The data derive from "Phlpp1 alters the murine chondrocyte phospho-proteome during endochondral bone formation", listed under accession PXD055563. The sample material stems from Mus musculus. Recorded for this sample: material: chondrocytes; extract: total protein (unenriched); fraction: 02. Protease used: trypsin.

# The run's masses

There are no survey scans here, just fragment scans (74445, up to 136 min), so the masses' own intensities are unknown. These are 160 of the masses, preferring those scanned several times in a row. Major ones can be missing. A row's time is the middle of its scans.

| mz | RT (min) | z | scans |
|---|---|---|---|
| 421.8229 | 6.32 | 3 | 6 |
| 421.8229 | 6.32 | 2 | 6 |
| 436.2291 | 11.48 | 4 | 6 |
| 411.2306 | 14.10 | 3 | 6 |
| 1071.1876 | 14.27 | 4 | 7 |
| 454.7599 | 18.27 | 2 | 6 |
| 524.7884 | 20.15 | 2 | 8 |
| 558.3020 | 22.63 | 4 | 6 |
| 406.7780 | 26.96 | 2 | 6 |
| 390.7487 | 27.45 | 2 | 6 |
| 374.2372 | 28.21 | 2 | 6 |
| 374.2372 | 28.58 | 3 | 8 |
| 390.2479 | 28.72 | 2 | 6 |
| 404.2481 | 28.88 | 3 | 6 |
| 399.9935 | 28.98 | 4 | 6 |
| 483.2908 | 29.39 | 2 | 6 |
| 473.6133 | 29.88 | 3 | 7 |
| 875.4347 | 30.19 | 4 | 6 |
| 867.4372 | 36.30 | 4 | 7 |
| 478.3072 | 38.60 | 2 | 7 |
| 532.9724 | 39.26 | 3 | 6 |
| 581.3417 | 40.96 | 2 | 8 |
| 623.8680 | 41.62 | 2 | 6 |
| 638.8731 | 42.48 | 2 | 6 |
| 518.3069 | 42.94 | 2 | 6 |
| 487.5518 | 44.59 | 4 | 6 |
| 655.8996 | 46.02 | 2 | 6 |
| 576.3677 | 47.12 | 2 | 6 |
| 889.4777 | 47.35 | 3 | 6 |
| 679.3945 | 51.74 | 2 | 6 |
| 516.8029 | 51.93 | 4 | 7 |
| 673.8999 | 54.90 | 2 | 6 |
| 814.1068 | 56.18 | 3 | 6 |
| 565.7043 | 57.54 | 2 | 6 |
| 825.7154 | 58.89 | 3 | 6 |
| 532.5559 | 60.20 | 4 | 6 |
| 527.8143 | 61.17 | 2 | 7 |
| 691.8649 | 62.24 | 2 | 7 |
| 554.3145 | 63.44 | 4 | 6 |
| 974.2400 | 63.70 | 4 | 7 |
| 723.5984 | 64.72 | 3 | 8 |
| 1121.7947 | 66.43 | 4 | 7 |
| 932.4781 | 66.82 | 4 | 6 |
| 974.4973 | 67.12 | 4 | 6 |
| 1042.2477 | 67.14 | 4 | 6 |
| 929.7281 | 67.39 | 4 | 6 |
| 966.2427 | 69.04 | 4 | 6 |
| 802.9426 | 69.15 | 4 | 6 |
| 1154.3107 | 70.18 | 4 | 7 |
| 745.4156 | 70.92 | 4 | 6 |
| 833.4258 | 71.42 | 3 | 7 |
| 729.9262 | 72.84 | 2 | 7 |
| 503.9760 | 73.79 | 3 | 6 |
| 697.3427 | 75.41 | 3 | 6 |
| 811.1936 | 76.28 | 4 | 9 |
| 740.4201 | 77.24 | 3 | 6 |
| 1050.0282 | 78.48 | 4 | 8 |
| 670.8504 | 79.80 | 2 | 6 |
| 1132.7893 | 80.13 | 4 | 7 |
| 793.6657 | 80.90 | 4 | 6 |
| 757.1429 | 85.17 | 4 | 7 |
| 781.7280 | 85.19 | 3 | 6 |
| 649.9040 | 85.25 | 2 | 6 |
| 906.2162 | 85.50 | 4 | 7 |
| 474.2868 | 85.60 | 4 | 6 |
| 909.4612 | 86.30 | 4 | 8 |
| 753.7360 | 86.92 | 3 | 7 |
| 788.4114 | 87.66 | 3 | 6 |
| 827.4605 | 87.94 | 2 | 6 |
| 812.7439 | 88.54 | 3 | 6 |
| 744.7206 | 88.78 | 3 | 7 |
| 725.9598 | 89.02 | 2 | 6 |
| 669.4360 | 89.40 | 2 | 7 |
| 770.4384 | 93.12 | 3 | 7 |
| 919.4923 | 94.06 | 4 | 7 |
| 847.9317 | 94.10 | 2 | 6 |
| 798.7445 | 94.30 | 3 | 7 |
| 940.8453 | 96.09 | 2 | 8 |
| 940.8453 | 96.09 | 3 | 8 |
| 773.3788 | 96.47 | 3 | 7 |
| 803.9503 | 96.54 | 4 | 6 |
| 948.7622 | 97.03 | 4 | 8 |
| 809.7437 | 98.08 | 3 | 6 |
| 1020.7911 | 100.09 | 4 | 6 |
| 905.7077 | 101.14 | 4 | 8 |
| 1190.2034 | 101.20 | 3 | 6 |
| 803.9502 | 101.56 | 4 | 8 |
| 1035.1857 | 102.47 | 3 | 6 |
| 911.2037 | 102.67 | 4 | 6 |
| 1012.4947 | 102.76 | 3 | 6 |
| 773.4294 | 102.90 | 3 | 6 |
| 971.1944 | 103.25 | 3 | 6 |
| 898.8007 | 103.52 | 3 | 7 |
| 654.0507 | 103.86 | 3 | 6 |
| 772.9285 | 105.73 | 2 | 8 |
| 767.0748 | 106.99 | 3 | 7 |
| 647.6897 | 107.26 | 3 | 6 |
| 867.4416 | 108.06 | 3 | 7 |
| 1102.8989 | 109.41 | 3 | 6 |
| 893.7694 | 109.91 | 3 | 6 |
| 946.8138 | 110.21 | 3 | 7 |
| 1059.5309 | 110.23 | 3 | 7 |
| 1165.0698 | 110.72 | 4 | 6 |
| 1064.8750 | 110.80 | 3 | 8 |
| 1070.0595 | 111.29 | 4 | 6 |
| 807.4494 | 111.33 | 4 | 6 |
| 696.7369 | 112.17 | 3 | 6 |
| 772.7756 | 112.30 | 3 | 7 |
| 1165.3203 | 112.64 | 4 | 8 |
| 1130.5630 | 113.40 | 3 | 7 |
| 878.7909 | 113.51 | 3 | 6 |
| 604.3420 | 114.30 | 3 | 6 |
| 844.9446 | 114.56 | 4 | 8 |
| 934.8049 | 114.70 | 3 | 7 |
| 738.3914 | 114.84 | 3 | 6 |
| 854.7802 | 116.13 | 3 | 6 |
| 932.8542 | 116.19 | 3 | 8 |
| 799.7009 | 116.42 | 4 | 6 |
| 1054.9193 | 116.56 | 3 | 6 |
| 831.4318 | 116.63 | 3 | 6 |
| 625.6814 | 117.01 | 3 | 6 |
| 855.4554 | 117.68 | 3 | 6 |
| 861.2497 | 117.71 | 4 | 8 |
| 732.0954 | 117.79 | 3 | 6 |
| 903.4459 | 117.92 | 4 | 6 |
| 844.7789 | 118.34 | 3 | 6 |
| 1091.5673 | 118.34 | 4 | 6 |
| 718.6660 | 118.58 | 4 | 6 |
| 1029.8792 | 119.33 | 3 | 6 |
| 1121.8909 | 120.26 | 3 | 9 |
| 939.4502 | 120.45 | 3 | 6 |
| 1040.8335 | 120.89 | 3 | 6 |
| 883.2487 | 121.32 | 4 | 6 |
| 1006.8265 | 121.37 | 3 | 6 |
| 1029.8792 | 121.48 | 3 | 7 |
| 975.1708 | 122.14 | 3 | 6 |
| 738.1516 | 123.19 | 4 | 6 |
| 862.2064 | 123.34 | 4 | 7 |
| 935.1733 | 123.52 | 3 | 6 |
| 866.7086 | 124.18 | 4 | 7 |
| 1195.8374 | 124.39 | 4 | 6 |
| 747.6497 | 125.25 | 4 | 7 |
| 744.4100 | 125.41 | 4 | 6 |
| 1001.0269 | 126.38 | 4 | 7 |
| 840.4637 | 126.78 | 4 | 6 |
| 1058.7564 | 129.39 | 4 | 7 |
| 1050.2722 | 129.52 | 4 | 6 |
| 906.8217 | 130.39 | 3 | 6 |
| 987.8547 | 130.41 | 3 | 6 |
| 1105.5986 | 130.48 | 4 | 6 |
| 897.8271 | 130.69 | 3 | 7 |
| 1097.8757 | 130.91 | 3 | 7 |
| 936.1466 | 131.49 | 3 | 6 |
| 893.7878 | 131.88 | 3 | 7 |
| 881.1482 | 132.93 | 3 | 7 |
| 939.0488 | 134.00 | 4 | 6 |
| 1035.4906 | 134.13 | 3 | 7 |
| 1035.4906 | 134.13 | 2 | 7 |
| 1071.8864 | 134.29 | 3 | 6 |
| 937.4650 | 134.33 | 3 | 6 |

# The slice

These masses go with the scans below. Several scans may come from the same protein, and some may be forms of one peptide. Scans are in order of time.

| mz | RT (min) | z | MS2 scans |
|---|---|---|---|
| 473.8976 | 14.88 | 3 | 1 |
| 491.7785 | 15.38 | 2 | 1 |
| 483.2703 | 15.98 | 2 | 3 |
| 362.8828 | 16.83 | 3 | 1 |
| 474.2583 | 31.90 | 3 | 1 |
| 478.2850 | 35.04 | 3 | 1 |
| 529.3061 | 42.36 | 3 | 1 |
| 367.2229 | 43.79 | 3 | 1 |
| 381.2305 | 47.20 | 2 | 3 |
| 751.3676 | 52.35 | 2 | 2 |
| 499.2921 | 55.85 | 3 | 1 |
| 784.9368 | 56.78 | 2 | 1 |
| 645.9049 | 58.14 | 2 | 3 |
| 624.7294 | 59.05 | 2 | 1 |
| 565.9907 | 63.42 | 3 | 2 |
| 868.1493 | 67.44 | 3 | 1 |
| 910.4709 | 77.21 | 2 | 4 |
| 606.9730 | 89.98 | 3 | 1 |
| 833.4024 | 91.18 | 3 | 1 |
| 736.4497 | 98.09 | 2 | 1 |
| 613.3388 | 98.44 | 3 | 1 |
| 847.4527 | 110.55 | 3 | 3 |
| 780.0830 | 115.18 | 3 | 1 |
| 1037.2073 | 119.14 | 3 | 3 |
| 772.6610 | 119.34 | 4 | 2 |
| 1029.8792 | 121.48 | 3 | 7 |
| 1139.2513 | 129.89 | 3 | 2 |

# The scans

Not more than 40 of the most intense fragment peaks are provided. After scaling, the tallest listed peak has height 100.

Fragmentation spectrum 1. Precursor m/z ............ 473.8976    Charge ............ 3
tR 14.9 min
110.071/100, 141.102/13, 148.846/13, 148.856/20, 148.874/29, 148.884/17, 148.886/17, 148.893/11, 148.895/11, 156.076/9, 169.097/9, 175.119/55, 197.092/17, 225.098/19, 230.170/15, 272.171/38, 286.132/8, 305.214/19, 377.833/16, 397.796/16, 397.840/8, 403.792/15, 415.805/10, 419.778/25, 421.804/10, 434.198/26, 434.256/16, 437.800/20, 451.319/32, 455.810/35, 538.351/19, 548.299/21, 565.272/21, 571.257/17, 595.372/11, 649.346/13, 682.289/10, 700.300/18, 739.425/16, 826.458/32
Peptide call: (tmtpro)-ENTAEHSGDR [99%]
From: Tumor necrosis factor receptor superfamily member 27 (Eda2r, Q8BX35)
Fragment ions:
175.12	y1
434.20	y4
571.26	y5
286.13	y5^2
700.30	y6
434.26	b1
548.30	b2
649.35	b3
682.29	y6-H2O
110.07	H immonium
305.21	tag ion

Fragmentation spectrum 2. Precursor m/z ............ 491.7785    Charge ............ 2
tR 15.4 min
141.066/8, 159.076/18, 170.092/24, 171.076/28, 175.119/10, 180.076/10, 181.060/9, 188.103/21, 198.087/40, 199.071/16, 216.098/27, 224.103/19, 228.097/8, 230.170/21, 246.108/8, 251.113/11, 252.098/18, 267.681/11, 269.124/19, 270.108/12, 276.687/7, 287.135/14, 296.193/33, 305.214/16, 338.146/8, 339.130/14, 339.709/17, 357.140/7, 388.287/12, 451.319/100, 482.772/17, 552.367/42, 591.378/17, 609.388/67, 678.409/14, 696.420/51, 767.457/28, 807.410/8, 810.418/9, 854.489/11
Peptide call: QSASGTK(tmtpro) [99%]
From: ATP-dependent 6-phosphofructokinase, liver type (Pfkl, P12382) (or a close relative)
Fragment ions:
451.32	y1
552.37	y2
609.39	y3
696.42	y4
767.46	y5
854.49	y6
216.10	b2
287.14	b3
591.38	y3-H2O
678.41	y4-H2O
339.71	y4-H2O^2
198.09	b2-H2O
199.07	b2-NH3
269.12	b3-H2O
270.11	b3-NH3
357.14	b4-NH3
188.10	a2
482.77	prec-H2O^2
141.07	SA-H2O internal
159.08	SA internal
228.10	SAS-H2O internal
246.11	SAS internal
305.21	tag ion

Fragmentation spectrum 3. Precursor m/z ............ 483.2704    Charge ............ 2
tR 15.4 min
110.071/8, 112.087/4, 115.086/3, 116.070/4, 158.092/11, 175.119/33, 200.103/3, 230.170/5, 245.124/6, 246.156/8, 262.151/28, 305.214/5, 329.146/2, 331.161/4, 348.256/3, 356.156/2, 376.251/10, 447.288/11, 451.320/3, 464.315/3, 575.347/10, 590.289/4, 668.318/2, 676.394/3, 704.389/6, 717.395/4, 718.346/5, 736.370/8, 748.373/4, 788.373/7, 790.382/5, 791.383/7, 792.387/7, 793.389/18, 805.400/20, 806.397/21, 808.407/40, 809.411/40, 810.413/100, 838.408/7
Peptide call: (tmtpro)-AASGEAR [30%]
From: Dihydropteridine reductase (Qdpr, Q8BVI4), if the peptide is right
Fragment ions:
175.12	y1
246.16	y2
590.29	y6
376.25	b1
447.29	b2
158.09	y1-NH3
348.26	a1
112.09	R-NH3 immonium
305.21	tag ion

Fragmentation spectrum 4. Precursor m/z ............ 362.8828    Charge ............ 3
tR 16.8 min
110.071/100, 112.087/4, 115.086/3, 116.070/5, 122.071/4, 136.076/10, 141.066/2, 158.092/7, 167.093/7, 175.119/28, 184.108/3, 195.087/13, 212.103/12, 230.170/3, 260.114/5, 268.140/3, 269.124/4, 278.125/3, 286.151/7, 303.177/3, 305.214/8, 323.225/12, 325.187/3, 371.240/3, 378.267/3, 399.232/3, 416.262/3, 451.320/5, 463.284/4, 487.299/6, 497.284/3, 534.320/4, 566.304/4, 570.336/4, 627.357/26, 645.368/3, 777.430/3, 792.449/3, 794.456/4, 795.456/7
Peptide call: (tmtpro)-HGTALQR [99%]
From: Oxysterol-binding protein 1 (Osbp, Q3B7Z2)
Fragment ions:
175.12	y1
303.18	y2
416.26	y3
487.30	y4
645.37	y6
158.09	y1-NH3
286.15	y2-NH3
399.23	y3-NH3
570.34	y5-H2O
627.36	y6-H2O
110.07	H immonium
112.09	R-NH3 immonium
305.21	tag ion

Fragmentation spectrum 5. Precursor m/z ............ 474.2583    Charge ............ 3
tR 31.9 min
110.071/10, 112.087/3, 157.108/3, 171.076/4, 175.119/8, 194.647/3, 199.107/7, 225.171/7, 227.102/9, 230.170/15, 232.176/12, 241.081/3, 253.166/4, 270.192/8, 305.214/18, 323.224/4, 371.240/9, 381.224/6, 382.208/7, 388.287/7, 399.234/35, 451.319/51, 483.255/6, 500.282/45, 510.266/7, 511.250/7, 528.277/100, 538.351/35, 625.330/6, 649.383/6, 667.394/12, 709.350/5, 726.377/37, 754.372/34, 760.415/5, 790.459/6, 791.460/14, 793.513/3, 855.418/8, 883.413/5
Peptide call: RLEEPEESK(tmtpro) [99%]
From: Eukaryotic translation initiation factor 3 subunit J-A (Eif3j1, Q3UGC7) (or a close relative)
Fragment ions:
451.32	y1
538.35	y2
667.39	y3
270.19	b2
399.23	b3
528.28	b4
625.33	b5
754.37	b6
883.41	b7
649.38	y3-H2O
253.17	b2-NH3
381.22	b3-H2O
382.21	b3-NH3
510.27	b4-H2O
511.25	b4-NH3
371.24	a3
500.28	a4
726.38	a6
855.42	a7
199.11	EP-CO internal
227.10	EP internal
112.09	R-NH3 immonium
305.21	tag ion

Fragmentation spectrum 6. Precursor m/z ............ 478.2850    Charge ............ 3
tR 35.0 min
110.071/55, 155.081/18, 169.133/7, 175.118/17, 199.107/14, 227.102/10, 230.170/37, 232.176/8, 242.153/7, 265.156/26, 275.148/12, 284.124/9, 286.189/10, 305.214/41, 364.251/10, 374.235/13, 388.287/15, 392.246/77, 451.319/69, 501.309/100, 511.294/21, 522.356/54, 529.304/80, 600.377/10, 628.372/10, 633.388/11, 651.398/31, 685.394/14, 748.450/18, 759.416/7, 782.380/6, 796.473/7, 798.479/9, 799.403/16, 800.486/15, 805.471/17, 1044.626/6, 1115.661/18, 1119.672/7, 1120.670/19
Peptide call: (tmtpro)-SHVGPEAK(tmtpro) [99%]
From: Kelch domain-containing protein 4 (Klhdc4, Q921I2)
Fragment ions:
451.32	y1
522.36	y2
651.40	y3
748.45	y4
805.47	y5
392.25	b1
529.30	b2
265.16	b2^2
628.37	b3
685.39	b4
633.39	y3-H2O
511.29	b2-H2O
364.25	a1
501.31	a2
600.38	a3
155.08	GP internal
199.11	PE-CO internal
227.10	PE internal
284.12	GPE internal
110.07	H immonium
305.21	tag ion

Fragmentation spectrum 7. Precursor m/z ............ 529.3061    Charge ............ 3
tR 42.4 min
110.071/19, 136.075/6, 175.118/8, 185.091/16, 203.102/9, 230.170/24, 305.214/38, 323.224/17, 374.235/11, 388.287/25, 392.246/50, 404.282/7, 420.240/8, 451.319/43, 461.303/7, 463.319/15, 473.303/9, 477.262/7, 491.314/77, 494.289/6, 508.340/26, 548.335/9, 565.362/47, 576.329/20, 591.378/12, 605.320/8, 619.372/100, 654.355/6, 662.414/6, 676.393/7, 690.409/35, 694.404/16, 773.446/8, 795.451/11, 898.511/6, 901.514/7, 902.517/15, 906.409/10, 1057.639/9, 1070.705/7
Peptide call: (tmtpro)-SVAQSQETK(tmtpro) [95%]
From: Sorting nexin-25 (Snx25, Q3ZT31)
Fragment ions:
451.32	y1
392.25	b1
491.31	b2
690.41	b4
473.30	b2-H2O
463.32	a2
662.41	a4
305.21	tag ion

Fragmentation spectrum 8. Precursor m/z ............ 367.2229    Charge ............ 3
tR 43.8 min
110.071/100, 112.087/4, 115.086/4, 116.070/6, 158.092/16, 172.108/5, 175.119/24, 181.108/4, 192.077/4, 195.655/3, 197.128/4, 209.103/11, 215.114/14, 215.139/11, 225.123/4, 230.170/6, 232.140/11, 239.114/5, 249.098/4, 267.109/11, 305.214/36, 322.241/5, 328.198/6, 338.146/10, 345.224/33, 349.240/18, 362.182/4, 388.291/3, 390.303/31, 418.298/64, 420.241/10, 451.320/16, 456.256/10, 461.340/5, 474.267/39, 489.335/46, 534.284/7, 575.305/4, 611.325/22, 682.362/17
Peptide call: (tmtpro)-IAHELGR [99%]
From: DnaJ homolog subfamily C member 1 (Dnajc1, Q61712)
Fragment ions:
175.12	y1
232.14	y2
345.22	y3
474.27	y4
611.33	y5
682.36	y6
418.30	b1
489.34	b2
158.09	y1-NH3
215.11	y2-NH3
328.20	y3-NH3
456.26	y4-H2O
390.30	a1
461.34	a2
181.11	AH-CO internal
209.10	AH internal
239.11	HE-CO internal
249.10	HE-H2O internal
267.11	HE internal
338.15	AHE internal
110.07	H immonium
112.09	R-NH3 immonium
305.21	tag ion

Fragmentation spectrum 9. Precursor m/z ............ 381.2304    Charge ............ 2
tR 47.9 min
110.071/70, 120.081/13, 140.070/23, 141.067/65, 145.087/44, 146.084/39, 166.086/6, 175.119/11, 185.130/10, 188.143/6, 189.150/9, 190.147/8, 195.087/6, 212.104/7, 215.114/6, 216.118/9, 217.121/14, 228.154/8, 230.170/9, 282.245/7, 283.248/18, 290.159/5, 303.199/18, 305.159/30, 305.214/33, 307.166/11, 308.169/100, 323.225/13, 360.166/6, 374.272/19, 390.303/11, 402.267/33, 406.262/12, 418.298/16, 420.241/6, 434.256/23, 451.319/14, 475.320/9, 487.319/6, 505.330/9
Peptide call: no peptide assigned

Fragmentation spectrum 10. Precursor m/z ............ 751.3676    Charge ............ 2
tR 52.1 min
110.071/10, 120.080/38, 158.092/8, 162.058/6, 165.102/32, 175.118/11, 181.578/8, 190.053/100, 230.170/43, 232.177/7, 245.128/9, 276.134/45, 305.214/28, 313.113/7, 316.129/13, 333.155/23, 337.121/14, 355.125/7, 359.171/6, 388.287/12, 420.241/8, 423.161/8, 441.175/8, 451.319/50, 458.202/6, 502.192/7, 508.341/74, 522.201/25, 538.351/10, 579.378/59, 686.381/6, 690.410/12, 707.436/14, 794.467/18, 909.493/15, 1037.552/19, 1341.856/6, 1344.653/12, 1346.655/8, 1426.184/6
Peptide call: (ac)-M(ox)FQGADSQAGK(tmtpro) [99%]
From: Jupiter microtubule associated homolog 2 (Jpt2, Q6PGH2)
Fragment ions:
451.32	y1
508.34	y2
579.38	y3
707.44	y4
794.47	y5
909.49	y6
1037.55	y8
190.05	b1
337.12	b2
522.20	b4
690.41	y4-NH3
458.20	b4-CH4SO
162.06	a1
276.13	FQ internal
333.16	FQG internal
120.08	F immonium
305.21	tag ion

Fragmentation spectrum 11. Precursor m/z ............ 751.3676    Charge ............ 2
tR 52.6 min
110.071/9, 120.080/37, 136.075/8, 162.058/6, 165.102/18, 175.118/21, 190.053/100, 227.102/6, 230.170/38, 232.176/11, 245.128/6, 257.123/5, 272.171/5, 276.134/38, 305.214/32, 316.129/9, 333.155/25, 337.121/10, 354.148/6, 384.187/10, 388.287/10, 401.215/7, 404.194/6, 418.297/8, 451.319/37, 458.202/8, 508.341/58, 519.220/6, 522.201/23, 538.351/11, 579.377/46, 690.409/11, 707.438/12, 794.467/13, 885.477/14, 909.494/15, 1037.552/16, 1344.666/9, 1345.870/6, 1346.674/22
The same precursor as scan 10. Shared peaks include scan 10's b4, y1, y2, y3, y4, y5, y6 and y8.
Peptide call: (ac)-M(ox)FQGADSQAGK(tmtpro) [99%]
From: Jupiter microtubule associated homolog 2 (Jpt2, Q6PGH2)
Fragment ions:
451.32	y1
508.34	y2
579.38	y3
707.44	y4
794.47	y5
909.49	y6
1037.55	y8
190.05	b1
337.12	b2
522.20	b4
690.41	y4-NH3
458.20	b4-CH4SO
162.06	a1
257.12	QGA internal
276.13	FQ internal
333.16	FQG internal
404.19	FQGA internal
120.08	F immonium
305.21	tag ion

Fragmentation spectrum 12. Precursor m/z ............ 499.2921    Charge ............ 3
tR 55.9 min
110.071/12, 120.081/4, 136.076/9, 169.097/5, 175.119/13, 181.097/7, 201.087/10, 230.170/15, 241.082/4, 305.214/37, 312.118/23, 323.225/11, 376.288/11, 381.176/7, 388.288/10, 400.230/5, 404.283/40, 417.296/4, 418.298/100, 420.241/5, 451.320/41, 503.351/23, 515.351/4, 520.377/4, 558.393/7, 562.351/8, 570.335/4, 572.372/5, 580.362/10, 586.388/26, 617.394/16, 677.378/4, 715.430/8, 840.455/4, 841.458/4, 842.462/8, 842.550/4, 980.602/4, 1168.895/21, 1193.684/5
Peptide call: (tmtpro)-LPAESNEK(tmtpro) [99%]
From: Oxysterol-binding protein 1 (Osbp, Q3B7Z2)
Fragment ions:
451.32	y1
580.36	y2
418.30	b1
515.35	b2
586.39	b3
715.43	b4
562.35	y2-H2O
677.38	y3-NH3
558.39	a3
305.21	tag ion

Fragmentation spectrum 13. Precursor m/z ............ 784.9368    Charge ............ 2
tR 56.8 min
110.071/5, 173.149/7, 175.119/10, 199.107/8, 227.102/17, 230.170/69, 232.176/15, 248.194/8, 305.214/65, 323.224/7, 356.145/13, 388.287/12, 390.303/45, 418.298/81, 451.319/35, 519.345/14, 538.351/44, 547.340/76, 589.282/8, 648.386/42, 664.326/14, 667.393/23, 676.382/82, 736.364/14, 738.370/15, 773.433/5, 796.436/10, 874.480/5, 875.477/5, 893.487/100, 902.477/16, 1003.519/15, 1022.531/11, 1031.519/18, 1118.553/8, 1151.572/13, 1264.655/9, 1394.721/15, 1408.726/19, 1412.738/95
Relative to scan 5, this peptide measures about 148.11 Da heavier. The peaks in common include that scan's y1, y2 and y3. Shifted by that mass: scan 5's b2 to 418.30 (b1 here), b3 to 547.34 (b2 here), b4 to 676.38 (b3 here), b5 to 773.43 (b4 here), b6 to 902.48 (b5 here).
Peptide call: (tmtpro)-LEEPEESK(tmtpro) [99%]
From: Eukaryotic translation initiation factor 3 subunit J-A (Eif3j1, Q3UGC7) (or a close relative)
Fragment ions:
451.32	y1
538.35	y2
667.39	y3
796.44	y4
893.49	y5
1022.53	y6
1151.57	y7
418.30	b1
547.34	b2
676.38	b3
773.43	b4
902.48	b5
1031.52	b6
1118.55	b7
875.48	y5-H2O
390.30	a1
519.35	a2
648.39	a3
874.48	a5
1003.52	a6
199.11	EP-CO internal
227.10	EP internal
356.15	EEP internal
305.21	tag ion

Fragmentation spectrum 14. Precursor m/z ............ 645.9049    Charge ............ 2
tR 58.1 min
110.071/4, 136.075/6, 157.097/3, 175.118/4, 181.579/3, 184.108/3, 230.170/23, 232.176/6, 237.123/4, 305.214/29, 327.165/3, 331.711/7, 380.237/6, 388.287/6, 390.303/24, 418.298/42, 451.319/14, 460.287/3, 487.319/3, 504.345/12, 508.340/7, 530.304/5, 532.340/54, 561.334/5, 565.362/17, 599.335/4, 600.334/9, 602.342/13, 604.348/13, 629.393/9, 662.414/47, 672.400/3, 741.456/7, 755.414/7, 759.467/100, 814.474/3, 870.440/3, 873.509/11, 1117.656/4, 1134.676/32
Peptide call: (tmtpro)-LNPPGGK(tmtpro) [99%]
From: Jupiter microtubule associated homolog 2 (Jpt2, Q6PGH2)
Fragment ions:
451.32	y1
508.34	y2
565.36	y3
662.41	y4
331.71	y4^2
759.47	y5
380.24	y5^2
873.51	y6
418.30	b1
532.34	b2
629.39	b3
390.30	a1
504.35	a2
305.21	tag ion

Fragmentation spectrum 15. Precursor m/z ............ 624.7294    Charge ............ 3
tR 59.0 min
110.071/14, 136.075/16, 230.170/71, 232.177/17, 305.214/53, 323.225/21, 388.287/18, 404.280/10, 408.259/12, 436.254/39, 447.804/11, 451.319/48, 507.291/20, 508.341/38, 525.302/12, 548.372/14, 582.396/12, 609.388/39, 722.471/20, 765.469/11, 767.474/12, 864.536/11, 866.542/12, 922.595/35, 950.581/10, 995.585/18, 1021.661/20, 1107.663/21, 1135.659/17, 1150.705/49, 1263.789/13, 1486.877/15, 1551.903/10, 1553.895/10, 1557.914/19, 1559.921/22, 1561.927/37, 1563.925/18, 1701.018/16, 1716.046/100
Peptide call: (tmtpro)-K(tmtpro)GQVELTGK(tmtpro) [99%]
From: Alkyldihydroxyacetonephosphate synthase, peroxisomal (Agps, Q8C0I1)
Fragment ions:
451.32	y1
508.34	y2
609.39	y3
722.47	y4
950.58	y6
1135.66	y8
922.60	b3
1021.66	b4
1150.71	b5
1263.79	b6
305.21	tag ion

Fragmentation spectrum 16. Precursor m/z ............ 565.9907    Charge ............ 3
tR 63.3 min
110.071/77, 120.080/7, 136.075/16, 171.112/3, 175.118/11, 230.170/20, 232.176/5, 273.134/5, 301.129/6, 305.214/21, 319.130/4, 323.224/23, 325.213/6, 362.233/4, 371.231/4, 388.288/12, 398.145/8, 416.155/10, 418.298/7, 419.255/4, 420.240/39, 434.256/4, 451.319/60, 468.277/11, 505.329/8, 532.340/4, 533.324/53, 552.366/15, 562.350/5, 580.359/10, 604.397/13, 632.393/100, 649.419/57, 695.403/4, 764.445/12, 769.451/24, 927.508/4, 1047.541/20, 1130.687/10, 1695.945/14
Peptide call: (tmtpro)-DIVHYDPTK(tmtpro) [99%]
From: Nucleolar protein 8 (Nol8, Q3UHX0)
Fragment ions:
451.32	y1
552.37	y2
649.42	y3
325.21	y3^2
764.45	y4
927.51	y5
420.24	b1
533.32	b2
632.39	b3
769.45	b4
1047.54	b6
505.33	a2
604.40	a3
1695.95	prec
273.13	HY-CO internal
301.13	HY internal
416.16	HYD internal
110.07	H immonium
136.08	Y immonium
305.21	tag ion

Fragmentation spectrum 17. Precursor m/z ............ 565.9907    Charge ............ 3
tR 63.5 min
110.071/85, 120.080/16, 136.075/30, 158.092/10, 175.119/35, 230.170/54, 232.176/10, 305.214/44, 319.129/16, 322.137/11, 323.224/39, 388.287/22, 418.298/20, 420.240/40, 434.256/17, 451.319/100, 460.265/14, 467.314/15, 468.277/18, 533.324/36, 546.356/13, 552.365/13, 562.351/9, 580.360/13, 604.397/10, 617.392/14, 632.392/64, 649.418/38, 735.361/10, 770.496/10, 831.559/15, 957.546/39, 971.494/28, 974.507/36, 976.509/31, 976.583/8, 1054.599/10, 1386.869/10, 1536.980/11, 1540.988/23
The same precursor as scan 16 and at about the same time. Shared peaks include that scan's b1, b2, b3, y1, y2 and y3.
Peptide call: (tmtpro)-DIVHYDPTK(tmtpro) [99%]
From: Nucleolar protein 8 (Nol8, Q3UHX0)
Fragment ions:
451.32	y1
552.37	y2
649.42	y3
420.24	b1
533.32	b2
632.39	b3
604.40	a3
110.07	H immonium
136.08	Y immonium
305.21	tag ion

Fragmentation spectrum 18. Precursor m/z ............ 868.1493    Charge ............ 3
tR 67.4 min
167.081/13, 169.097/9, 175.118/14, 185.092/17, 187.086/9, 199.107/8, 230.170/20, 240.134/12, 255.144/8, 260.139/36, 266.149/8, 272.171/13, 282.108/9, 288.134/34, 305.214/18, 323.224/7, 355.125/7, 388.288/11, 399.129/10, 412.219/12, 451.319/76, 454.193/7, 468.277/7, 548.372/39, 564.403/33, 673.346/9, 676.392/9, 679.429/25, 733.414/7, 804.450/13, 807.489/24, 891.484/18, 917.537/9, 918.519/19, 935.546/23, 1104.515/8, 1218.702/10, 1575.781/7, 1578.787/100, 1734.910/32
Peptide call: (tmtpro)-AASAAGASPAATPAAPESGTIPK(tmtpro) [90%]
From: Alkyldihydroxyacetonephosphate synthase, peroxisomal (Agps, Q8C0I1)
Fragment ions:
451.32	y1
548.37	y2
676.39	b5
733.41	b6
804.45	b7
891.48	b8
240.13	PAA internal
305.21	tag ion

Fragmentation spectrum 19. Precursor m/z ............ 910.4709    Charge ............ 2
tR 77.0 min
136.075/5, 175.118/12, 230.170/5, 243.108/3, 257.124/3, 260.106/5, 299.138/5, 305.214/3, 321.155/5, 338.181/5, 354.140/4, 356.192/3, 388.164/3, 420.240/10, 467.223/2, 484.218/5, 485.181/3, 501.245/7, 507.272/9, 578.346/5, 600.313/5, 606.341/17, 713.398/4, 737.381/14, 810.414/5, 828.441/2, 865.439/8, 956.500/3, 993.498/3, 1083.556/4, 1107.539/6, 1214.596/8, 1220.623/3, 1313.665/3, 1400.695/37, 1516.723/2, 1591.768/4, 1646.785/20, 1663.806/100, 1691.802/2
Peptide call: (tmtpro)-DSVMQQNLVYYR [99%]
From: Endoplasmic reticulum protein SC65 (P3h4, Q8K2B0)
Fragment ions:
175.12	y1
338.18	y2
501.25	y3
600.31	y4
713.40	y5
1083.56	y8
1214.60	y9
1313.67	y10
1400.70	y11
420.24	b1
507.27	b2
606.34	b3
737.38	b4
865.44	b5
993.50	b6
1107.54	b7
1220.62	b8
321.16	y2-NH3
484.22	y3-NH3
810.41	y6-NH3
578.35	a3
243.11	QN internal
257.12	QQ internal
260.11	MQ internal
356.19	QNL internal
388.16	MQQ internal
136.08	Y immonium
305.21	tag ion

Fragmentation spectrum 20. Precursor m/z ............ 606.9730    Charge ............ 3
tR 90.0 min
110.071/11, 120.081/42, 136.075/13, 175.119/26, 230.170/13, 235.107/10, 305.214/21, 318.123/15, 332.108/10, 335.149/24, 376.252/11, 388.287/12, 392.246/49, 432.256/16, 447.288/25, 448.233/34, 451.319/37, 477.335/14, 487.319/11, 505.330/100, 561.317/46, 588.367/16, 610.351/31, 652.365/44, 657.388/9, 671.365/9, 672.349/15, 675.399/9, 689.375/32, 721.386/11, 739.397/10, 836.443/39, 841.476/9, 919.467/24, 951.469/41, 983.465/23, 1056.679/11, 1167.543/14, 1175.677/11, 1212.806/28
Peptide call: (tmtpro)-SLM(ox)SEDFQLLC(cam)R [99%]
From: Melanotransferrin (Meltf, Q9R0R1)
Fragment ions:
175.12	y1
335.15	y2
448.23	y3
561.32	y4
689.38	y5
836.44	y6
951.47	y7
1167.54	y9
392.25	b1
505.33	b2
652.37	b3
739.40	b4
983.47	b6
318.12	y2-NH3
672.35	y5-NH3
487.32	b2-H2O
588.37	b3-CH4SO
675.40	b4-CH4SO
721.39	b4-H2O
919.47	b6-CH4SO
477.34	a2
332.11	SED internal
120.08	F immonium
305.21	tag ion

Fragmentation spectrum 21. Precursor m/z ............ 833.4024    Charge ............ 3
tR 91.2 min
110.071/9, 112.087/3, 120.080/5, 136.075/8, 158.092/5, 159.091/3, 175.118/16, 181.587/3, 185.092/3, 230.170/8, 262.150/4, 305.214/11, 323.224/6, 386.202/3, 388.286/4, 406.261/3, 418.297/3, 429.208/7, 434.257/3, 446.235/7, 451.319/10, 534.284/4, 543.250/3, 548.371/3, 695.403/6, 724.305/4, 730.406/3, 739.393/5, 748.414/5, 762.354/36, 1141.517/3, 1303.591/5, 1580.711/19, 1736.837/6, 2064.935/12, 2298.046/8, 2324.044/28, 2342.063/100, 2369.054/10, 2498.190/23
Peptide call: (tmtpro)-ETFGVNNTVYGIDAMNPSSR, carrying a sodium ion in place of a proton (+21.982 Da) at an undetermined site [40%]
From: Eukaryotic translation initiation factor 3 subunit J-A (Eif3j1, Q3UGC7) (or a close relative), if the peptide is right
Fragment ions:
175.12	y1
262.15	y2
446.24	y4
762.35	y7
2064.94	y19
434.26	b1
739.39	b4
1736.84	b13
158.09	y1-NH3
429.21	y4-NH3
543.25	y5-NH3
406.26	a1
2498.19	prec
112.09	R-NH3 immonium
120.08	F immonium
136.08	Y immonium
305.21	tag ion

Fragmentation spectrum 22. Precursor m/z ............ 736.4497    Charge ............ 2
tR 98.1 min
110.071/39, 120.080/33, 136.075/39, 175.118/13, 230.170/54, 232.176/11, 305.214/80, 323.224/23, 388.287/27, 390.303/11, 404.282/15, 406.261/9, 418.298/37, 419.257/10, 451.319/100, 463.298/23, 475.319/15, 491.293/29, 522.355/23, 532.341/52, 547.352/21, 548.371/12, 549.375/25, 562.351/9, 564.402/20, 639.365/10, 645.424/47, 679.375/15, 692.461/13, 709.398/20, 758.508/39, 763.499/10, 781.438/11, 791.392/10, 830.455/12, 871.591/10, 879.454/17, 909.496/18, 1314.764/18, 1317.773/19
Peptide call: (tmtpro)-WFAAQLK(tmtpro) [98%]
From: Kelch domain-containing protein 4 (Klhdc4, Q921I2)
Fragment ions:
451.32	y1
564.40	y2
692.46	y3
763.50	y4
491.29	b1
709.40	b3
463.30	a1
120.08	F immonium
305.21	tag ion

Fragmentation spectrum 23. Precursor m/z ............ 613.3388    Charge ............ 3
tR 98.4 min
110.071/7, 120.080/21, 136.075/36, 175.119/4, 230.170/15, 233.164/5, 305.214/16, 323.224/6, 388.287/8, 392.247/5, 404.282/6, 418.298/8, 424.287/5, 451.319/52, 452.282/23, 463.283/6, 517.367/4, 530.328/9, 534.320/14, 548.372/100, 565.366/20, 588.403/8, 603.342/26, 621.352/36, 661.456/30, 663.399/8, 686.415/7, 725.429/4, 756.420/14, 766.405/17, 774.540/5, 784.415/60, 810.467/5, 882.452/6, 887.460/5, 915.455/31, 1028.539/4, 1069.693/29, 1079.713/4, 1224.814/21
Peptide call: (tmtpro)-SAASYMLFDPK(tmtpro) [99%]
From: Endoplasmic reticulum protein SC65 (P3h4, Q8K2B0)
Fragment ions:
451.32	y1
548.37	y2
663.40	y3
810.47	y4
392.25	b1
463.28	b2
534.32	b3
621.35	b4
784.42	b5
915.46	b6
1028.54	b7
603.34	b4-H2O
766.41	b5-H2O
756.42	a5
887.46	a6
120.08	F immonium
136.08	Y immonium
305.21	tag ion

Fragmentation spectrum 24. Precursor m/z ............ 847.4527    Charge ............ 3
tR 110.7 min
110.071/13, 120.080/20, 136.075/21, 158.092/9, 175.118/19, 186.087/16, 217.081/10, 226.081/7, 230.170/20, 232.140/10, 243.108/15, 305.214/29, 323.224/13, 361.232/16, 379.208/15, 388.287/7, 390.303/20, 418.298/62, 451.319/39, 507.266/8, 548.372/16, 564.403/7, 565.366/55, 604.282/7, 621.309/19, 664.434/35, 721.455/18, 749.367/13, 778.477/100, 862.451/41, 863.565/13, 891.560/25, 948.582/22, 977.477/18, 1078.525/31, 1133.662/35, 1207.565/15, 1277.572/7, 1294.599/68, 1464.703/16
Peptide call: (tmtpro)-LFVGGLGQGISETDLQNQFGR [99%]
From: Nucleolar protein 8 (Nol8, Q3UHX0)
Fragment ions:
175.12	y1
232.14	y2
379.21	y3
507.27	y4
621.31	y5
749.37	y6
862.45	y7
977.48	y8
1078.53	y9
1207.57	y10
604.28	y10^2
1294.60	y11
1464.70	y13
418.30	b1
565.37	b2
664.43	b3
721.46	b4
778.48	b5
891.56	b6
948.58	b7
1133.66	b9
158.09	y1-NH3
1277.57	y11-NH3
390.30	a1
863.57	a6
186.09	GQ internal
217.08	SE internal
243.11	QN internal
120.08	F immonium
305.21	tag ion

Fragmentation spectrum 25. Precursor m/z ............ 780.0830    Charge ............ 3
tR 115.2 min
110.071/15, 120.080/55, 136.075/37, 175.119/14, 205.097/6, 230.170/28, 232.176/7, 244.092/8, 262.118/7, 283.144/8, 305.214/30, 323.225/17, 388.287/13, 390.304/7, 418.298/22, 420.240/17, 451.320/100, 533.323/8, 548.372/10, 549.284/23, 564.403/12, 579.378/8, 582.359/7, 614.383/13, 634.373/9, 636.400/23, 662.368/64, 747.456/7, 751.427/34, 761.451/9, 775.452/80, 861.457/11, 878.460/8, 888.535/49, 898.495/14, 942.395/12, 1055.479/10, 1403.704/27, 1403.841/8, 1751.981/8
Peptide call: (tmtpro)-DELILFGGEYFNGQK(tmtpro) [90%]
From: Kelch domain-containing protein 4 (Klhdc4, Q921I2)
Fragment ions:
451.32	y1
579.38	y2
636.40	y3
420.24	b1
549.28	b2
662.37	b3
775.45	b4
888.54	b5
634.37	a3
747.46	a4
205.10	FG internal
244.09	GGE internal
262.12	FN internal
120.08	F immonium
136.08	Y immonium
305.21	tag ion

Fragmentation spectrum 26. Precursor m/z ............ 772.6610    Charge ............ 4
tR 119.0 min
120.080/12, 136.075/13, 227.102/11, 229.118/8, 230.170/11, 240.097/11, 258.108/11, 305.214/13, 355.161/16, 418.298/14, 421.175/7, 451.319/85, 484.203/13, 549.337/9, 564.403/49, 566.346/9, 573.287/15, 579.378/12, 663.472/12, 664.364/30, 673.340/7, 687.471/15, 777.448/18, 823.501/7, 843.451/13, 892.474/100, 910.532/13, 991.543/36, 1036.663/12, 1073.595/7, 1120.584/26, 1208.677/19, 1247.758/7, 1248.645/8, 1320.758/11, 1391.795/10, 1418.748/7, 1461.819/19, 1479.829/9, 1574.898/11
Peptide call: (tmtpro)-LMDLDVEQLGIPEQEYSC(cam)VIK(tmtpro) [99%]
From: Proliferating cell nuclear antigen (Pcna, P17918)
Fragment ions:
451.32	y1
564.40	y2
663.47	y3
823.50	y4
910.53	y5
1073.60	y6
418.30	b1
549.34	b2
664.36	b3
777.45	b4
892.47	b5
991.54	b6
1120.58	b7
1248.65	b8
1418.75	b10
227.10	PE internal
229.12	DL internal
240.10	EQ-H2O internal
258.11	EQ internal
355.16	PEQ internal
484.20	PEQE internal
136.08	Y immonium
305.21	tag ion

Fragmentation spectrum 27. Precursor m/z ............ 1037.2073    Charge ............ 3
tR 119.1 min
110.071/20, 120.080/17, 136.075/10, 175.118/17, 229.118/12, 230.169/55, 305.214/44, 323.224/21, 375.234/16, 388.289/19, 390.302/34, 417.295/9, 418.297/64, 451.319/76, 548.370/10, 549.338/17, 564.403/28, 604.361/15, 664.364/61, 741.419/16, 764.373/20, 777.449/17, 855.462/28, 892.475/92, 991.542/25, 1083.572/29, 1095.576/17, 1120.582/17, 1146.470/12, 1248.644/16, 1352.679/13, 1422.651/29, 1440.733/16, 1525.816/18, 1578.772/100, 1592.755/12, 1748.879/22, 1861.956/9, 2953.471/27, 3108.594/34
Relative to scan 26, this peptide measures about 21.99 Da heavier. Shared peaks include that scan's b3, b4, b5, b6, b7, b8, y1 and y2.
Peptide call: (tmtpro)-LMDLDVEQLGIPEQEYSC(cam)VIK(tmtpro) with a sodium ion in place of a proton (+21.982 Da) (unlocalised) [90%]
From: Proliferating cell nuclear antigen (Pcna, P17918)
Fragment ions:
451.32	y1
564.40	y2
1352.68	y8
1578.77	y10
1748.88	y12
1861.96	y13
418.30	b1
549.34	b2
664.36	b3
777.45	b4
892.48	b5
991.54	b6
1120.58	b7
1248.64	b8
390.30	a1
229.12	DL internal
136.08	Y immonium
305.21	tag ion

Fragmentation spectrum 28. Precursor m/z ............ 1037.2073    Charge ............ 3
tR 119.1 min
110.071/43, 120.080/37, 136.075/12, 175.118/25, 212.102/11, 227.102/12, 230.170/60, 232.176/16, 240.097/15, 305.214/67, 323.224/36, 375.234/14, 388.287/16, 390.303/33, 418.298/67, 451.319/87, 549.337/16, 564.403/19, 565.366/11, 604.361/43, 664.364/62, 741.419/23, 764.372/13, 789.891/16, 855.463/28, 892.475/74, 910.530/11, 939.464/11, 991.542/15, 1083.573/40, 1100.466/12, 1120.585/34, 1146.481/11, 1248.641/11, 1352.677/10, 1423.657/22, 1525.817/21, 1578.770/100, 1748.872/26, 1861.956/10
Same precursor as scan 27 and at about the same time. Recurring here: scan 27's b7, b8, y1, y2, y8, y10, y12 and y13.
Peptide call: (tmtpro)-LMDLDVEQLGIPEQEYSC(cam)VIK(tmtpro) with a sodium ion in place of a proton (+21.982 Da); the site is not settled [90%]
From: Proliferating cell nuclear antigen (Pcna, P17918)
Fragment ions:
451.32	y1
564.40	y2
910.53	y5
1352.68	y8
1578.77	y10
789.89	y10^2
1748.87	y12
1861.96	y13
418.30	b1
549.34	b2
664.36	b3
892.48	b5
991.54	b6
1120.59	b7
1248.64	b8
390.30	a1
227.10	PE internal
136.08	Y immonium
305.21	tag ion

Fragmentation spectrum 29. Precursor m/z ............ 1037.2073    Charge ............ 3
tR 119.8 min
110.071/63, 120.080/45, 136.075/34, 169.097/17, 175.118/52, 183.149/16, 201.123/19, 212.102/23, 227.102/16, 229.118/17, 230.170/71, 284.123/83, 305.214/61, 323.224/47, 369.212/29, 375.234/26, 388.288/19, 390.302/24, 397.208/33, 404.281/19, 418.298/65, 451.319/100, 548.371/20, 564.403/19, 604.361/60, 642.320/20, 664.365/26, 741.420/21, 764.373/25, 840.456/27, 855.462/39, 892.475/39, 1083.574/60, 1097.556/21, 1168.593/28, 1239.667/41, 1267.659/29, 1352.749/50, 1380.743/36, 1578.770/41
Peptide call: (tmtpro)-LMDLDVEQLGIPEQEYSC(cam)VIK(tmtpro) plus a sodium ion in place of a proton (+21.982 Da), site not determined [40%]
From: Proliferating cell nuclear antigen (Pcna, P17918), if the peptide is right
Fragment ions:
451.32	y1
564.40	y2
1578.77	y10
418.30	b1
664.37	b3
892.48	b5
390.30	a1
136.08	Y immonium
305.21	tag ion

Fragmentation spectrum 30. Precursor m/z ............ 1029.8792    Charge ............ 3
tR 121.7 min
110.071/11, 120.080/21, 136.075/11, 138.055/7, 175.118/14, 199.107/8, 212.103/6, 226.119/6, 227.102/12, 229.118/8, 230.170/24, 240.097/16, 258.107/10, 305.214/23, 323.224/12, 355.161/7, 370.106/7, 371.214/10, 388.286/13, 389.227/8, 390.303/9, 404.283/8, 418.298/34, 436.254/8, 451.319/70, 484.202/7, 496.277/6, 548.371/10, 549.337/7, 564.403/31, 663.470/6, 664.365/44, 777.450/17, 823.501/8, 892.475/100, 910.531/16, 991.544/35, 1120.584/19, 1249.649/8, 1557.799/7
The same neutral mass as scan 26, in a different charge state, but 3 min later. Shared peaks include that scan's b5, b6, b7, y1, y2, y3, y4 and y5.
Peptide call: (tmtpro)-LMDLDVEQLGIPEQEYSC(cam)VIK(tmtpro) [99%]
From: Proliferating cell nuclear antigen (Pcna, P17918)
Fragment ions:
451.32	y1
564.40	y2
663.47	y3
823.50	y4
910.53	y5
418.30	b1
549.34	b2
664.37	b3
777.45	b4
892.48	b5
991.54	b6
1120.58	b7
390.30	a1
199.11	PE-CO internal
227.10	PE internal
229.12	DL internal
240.10	EQ-H2O internal
258.11	EQ internal
355.16	PEQ internal
484.20	PEQE internal
136.08	Y immonium
305.21	tag ion

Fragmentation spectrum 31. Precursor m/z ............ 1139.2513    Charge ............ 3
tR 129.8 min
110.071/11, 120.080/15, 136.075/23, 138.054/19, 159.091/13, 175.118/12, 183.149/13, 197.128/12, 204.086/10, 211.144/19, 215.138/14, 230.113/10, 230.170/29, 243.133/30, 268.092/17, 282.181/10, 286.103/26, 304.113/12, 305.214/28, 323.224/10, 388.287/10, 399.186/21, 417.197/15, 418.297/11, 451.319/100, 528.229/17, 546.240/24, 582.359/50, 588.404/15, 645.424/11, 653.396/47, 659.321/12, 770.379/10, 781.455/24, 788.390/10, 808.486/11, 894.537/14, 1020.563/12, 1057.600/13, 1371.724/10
Peptide call: DSTLELVPIATQNYEAWLGQEYLQAMK(tmtpro) [90%]
From: Melanotransferrin (Meltf, Q9R0R1)
Fragment ions:
451.32	y1
582.36	y2
653.40	y3
781.46	y4
894.54	y5
1057.60	y6
1371.72	y9
304.11	b3
417.20	b4
546.24	b5
659.32	b6
286.10	b3-H2O
399.19	b4-H2O
528.23	b5-H2O
183.15	PI-CO internal
197.13	VP internal
211.14	PI internal
215.14	TL internal
230.11	TQ internal
243.13	LE internal
282.18	PIA internal
136.08	Y immonium
159.09	W immonium
305.21	tag ion

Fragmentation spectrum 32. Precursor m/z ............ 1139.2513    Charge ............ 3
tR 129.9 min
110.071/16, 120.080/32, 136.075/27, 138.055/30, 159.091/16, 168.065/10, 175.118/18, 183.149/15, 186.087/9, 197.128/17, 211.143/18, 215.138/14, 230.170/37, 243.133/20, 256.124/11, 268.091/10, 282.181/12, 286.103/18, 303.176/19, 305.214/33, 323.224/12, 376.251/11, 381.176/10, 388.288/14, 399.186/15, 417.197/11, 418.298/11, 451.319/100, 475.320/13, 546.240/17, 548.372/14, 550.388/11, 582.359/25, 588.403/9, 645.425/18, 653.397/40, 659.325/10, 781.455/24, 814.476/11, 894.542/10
Same precursor as scan 31 and at about the same time. Shared peaks include scan 31's b4, b5, b6, y1, y2, y3, y4 and y5.
Peptide call: DSTLELVPIATQNYEAWLGQEYLQAMK(tmtpro) [90%]
From: Melanotransferrin (Meltf, Q9R0R1)
Fragment ions:
451.32	y1
582.36	y2
653.40	y3
781.46	y4
894.54	y5
417.20	b4
546.24	b5
659.33	b6
286.10	b3-H2O
399.19	b4-H2O
183.15	PI-CO internal
186.09	GQ internal
197.13	VP internal
211.14	PI internal
215.14	TL internal
243.13	LE internal
282.18	PIA internal
136.08	Y immonium
159.09	W immonium
305.21	tag ion

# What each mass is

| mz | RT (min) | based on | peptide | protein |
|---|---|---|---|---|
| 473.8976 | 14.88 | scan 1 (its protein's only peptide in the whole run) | (tmtpro)-ENTAEHSGDR | Eda2r (rests on one peptide) |
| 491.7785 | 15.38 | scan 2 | QSASGTK(tmtpro) | Pfkl (or a close relative) |
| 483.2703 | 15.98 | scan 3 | (tmtpro)-AASGEAR (only a guess) | Qdpr, if the peptide is right |
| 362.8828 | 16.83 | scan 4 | (tmtpro)-HGTALQR | Osbp |
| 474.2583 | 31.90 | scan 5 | RLEEPEESK(tmtpro) | Eif3j1 (or a close relative) |
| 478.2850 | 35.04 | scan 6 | (tmtpro)-SHVGPEAK(tmtpro) | Klhdc4 |
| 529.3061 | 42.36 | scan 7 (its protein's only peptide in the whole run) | (tmtpro)-SVAQSQETK(tmtpro) | Snx25 (rests on one peptide) |
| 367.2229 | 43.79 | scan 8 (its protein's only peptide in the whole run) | (tmtpro)-IAHELGR | Dnajc1 (rests on one peptide) |
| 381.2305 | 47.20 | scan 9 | unknown | - |
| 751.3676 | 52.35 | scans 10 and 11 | (ac)-M(ox)FQGADSQAGK(tmtpro) | Jpt2 |
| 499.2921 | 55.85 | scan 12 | (tmtpro)-LPAESNEK(tmtpro) | Osbp |
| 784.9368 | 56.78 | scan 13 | (tmtpro)-LEEPEESK(tmtpro) | Eif3j1 (or a close relative) |
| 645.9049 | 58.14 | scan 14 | (tmtpro)-LNPPGGK(tmtpro) | Jpt2 |
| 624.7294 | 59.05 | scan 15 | (tmtpro)-K(tmtpro)GQVELTGK(tmtpro) | Agps |
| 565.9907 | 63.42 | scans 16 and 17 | (tmtpro)-DIVHYDPTK(tmtpro) | Nol8 |
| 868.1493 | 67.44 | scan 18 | (tmtpro)-AASAAGASPAATPAAPESGTIPK(tmtpro) | Agps |
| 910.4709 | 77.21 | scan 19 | (tmtpro)-DSVMQQNLVYYR | P3h4 |
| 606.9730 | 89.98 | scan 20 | (tmtpro)-SLM(ox)SEDFQLLC(cam)R | Meltf |
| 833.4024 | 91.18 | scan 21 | (tmtpro)-ETFGVNNTVYGIDAMNPSSR, carrying a sodium ion in place of a proton (+21.982 Da) at an undetermined site (only a guess) | Eif3j1 (or a close relative), if the peptide is right |
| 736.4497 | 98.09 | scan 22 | (tmtpro)-WFAAQLK(tmtpro) | Klhdc4 |
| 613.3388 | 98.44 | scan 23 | (tmtpro)-SAASYMLFDPK(tmtpro) | P3h4 |
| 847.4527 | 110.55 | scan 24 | (tmtpro)-LFVGGLGQGISETDLQNQFGR | Nol8 |
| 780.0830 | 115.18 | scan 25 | (tmtpro)-DELILFGGEYFNGQK(tmtpro) | Klhdc4 |
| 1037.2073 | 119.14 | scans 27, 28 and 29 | (tmtpro)-LMDLDVEQLGIPEQEYSC(cam)VIK(tmtpro) and a sodium ion in place of a proton (+21.982 Da), position not fixed by the fragments | Pcna |
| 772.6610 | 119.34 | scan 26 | (tmtpro)-LMDLDVEQLGIPEQEYSC(cam)VIK(tmtpro) | Pcna |
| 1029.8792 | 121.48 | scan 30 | (tmtpro)-LMDLDVEQLGIPEQEYSC(cam)VIK(tmtpro) | Pcna |
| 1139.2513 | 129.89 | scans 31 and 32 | DSTLELVPIATQNYEAWLGQEYLQAMK(tmtpro) | Meltf |

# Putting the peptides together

- Scans 4 and 12: 2 peptides of Oxysterol-binding protein 1 (Osbp, Q3B7Z2). These scans cover residues 229-235 and 245-252 of its 805 residues.
- Scans 5 and 13: 2 peptides of Eukaryotic translation initiation factor 3 subunit J-A (Eif3j1, Q3UGC7). These scans cover residues 101-109 of its 261 residues. Each could also come from a close relative. Scan 21 may belong here too.
- Scans 6, 22 and 25: 3 peptides of Kelch domain-containing protein 4 (Klhdc4, Q921I2). These scans cover residues 76-90, 342-348 and 549-556 of its 584 residues.
- Scans 10, 11 and 14: 2 peptides of Jupiter microtubule associated homolog 2 (Jpt2, Q6PGH2). These scans cover residues 1-11 and 84-90 of its 190 residues.
- Scans 15 and 18: 2 peptides of Alkyldihydroxyacetonephosphate synthase, peroxisomal (Agps, Q8C0I1). These scans cover residues 50-72 and 95-103 of its 645 residues.
- Scans 16, 17 and 24: 2 peptides of Nucleolar protein 8 (Nol8, Q3UHX0). These scans cover residues 10-30 and 924-932 of its 1147 residues.
- Scans 19 and 23: 2 peptides of Endoplasmic reticulum protein SC65 (P3h4, Q8K2B0). These scans cover residues 321-343 of its 443 residues.
- Scans 20, 31 and 32: 2 peptides of Melanotransferrin (Meltf, Q9R0R1). These scans cover residues 247-258 and 327-353 of its 738 residues.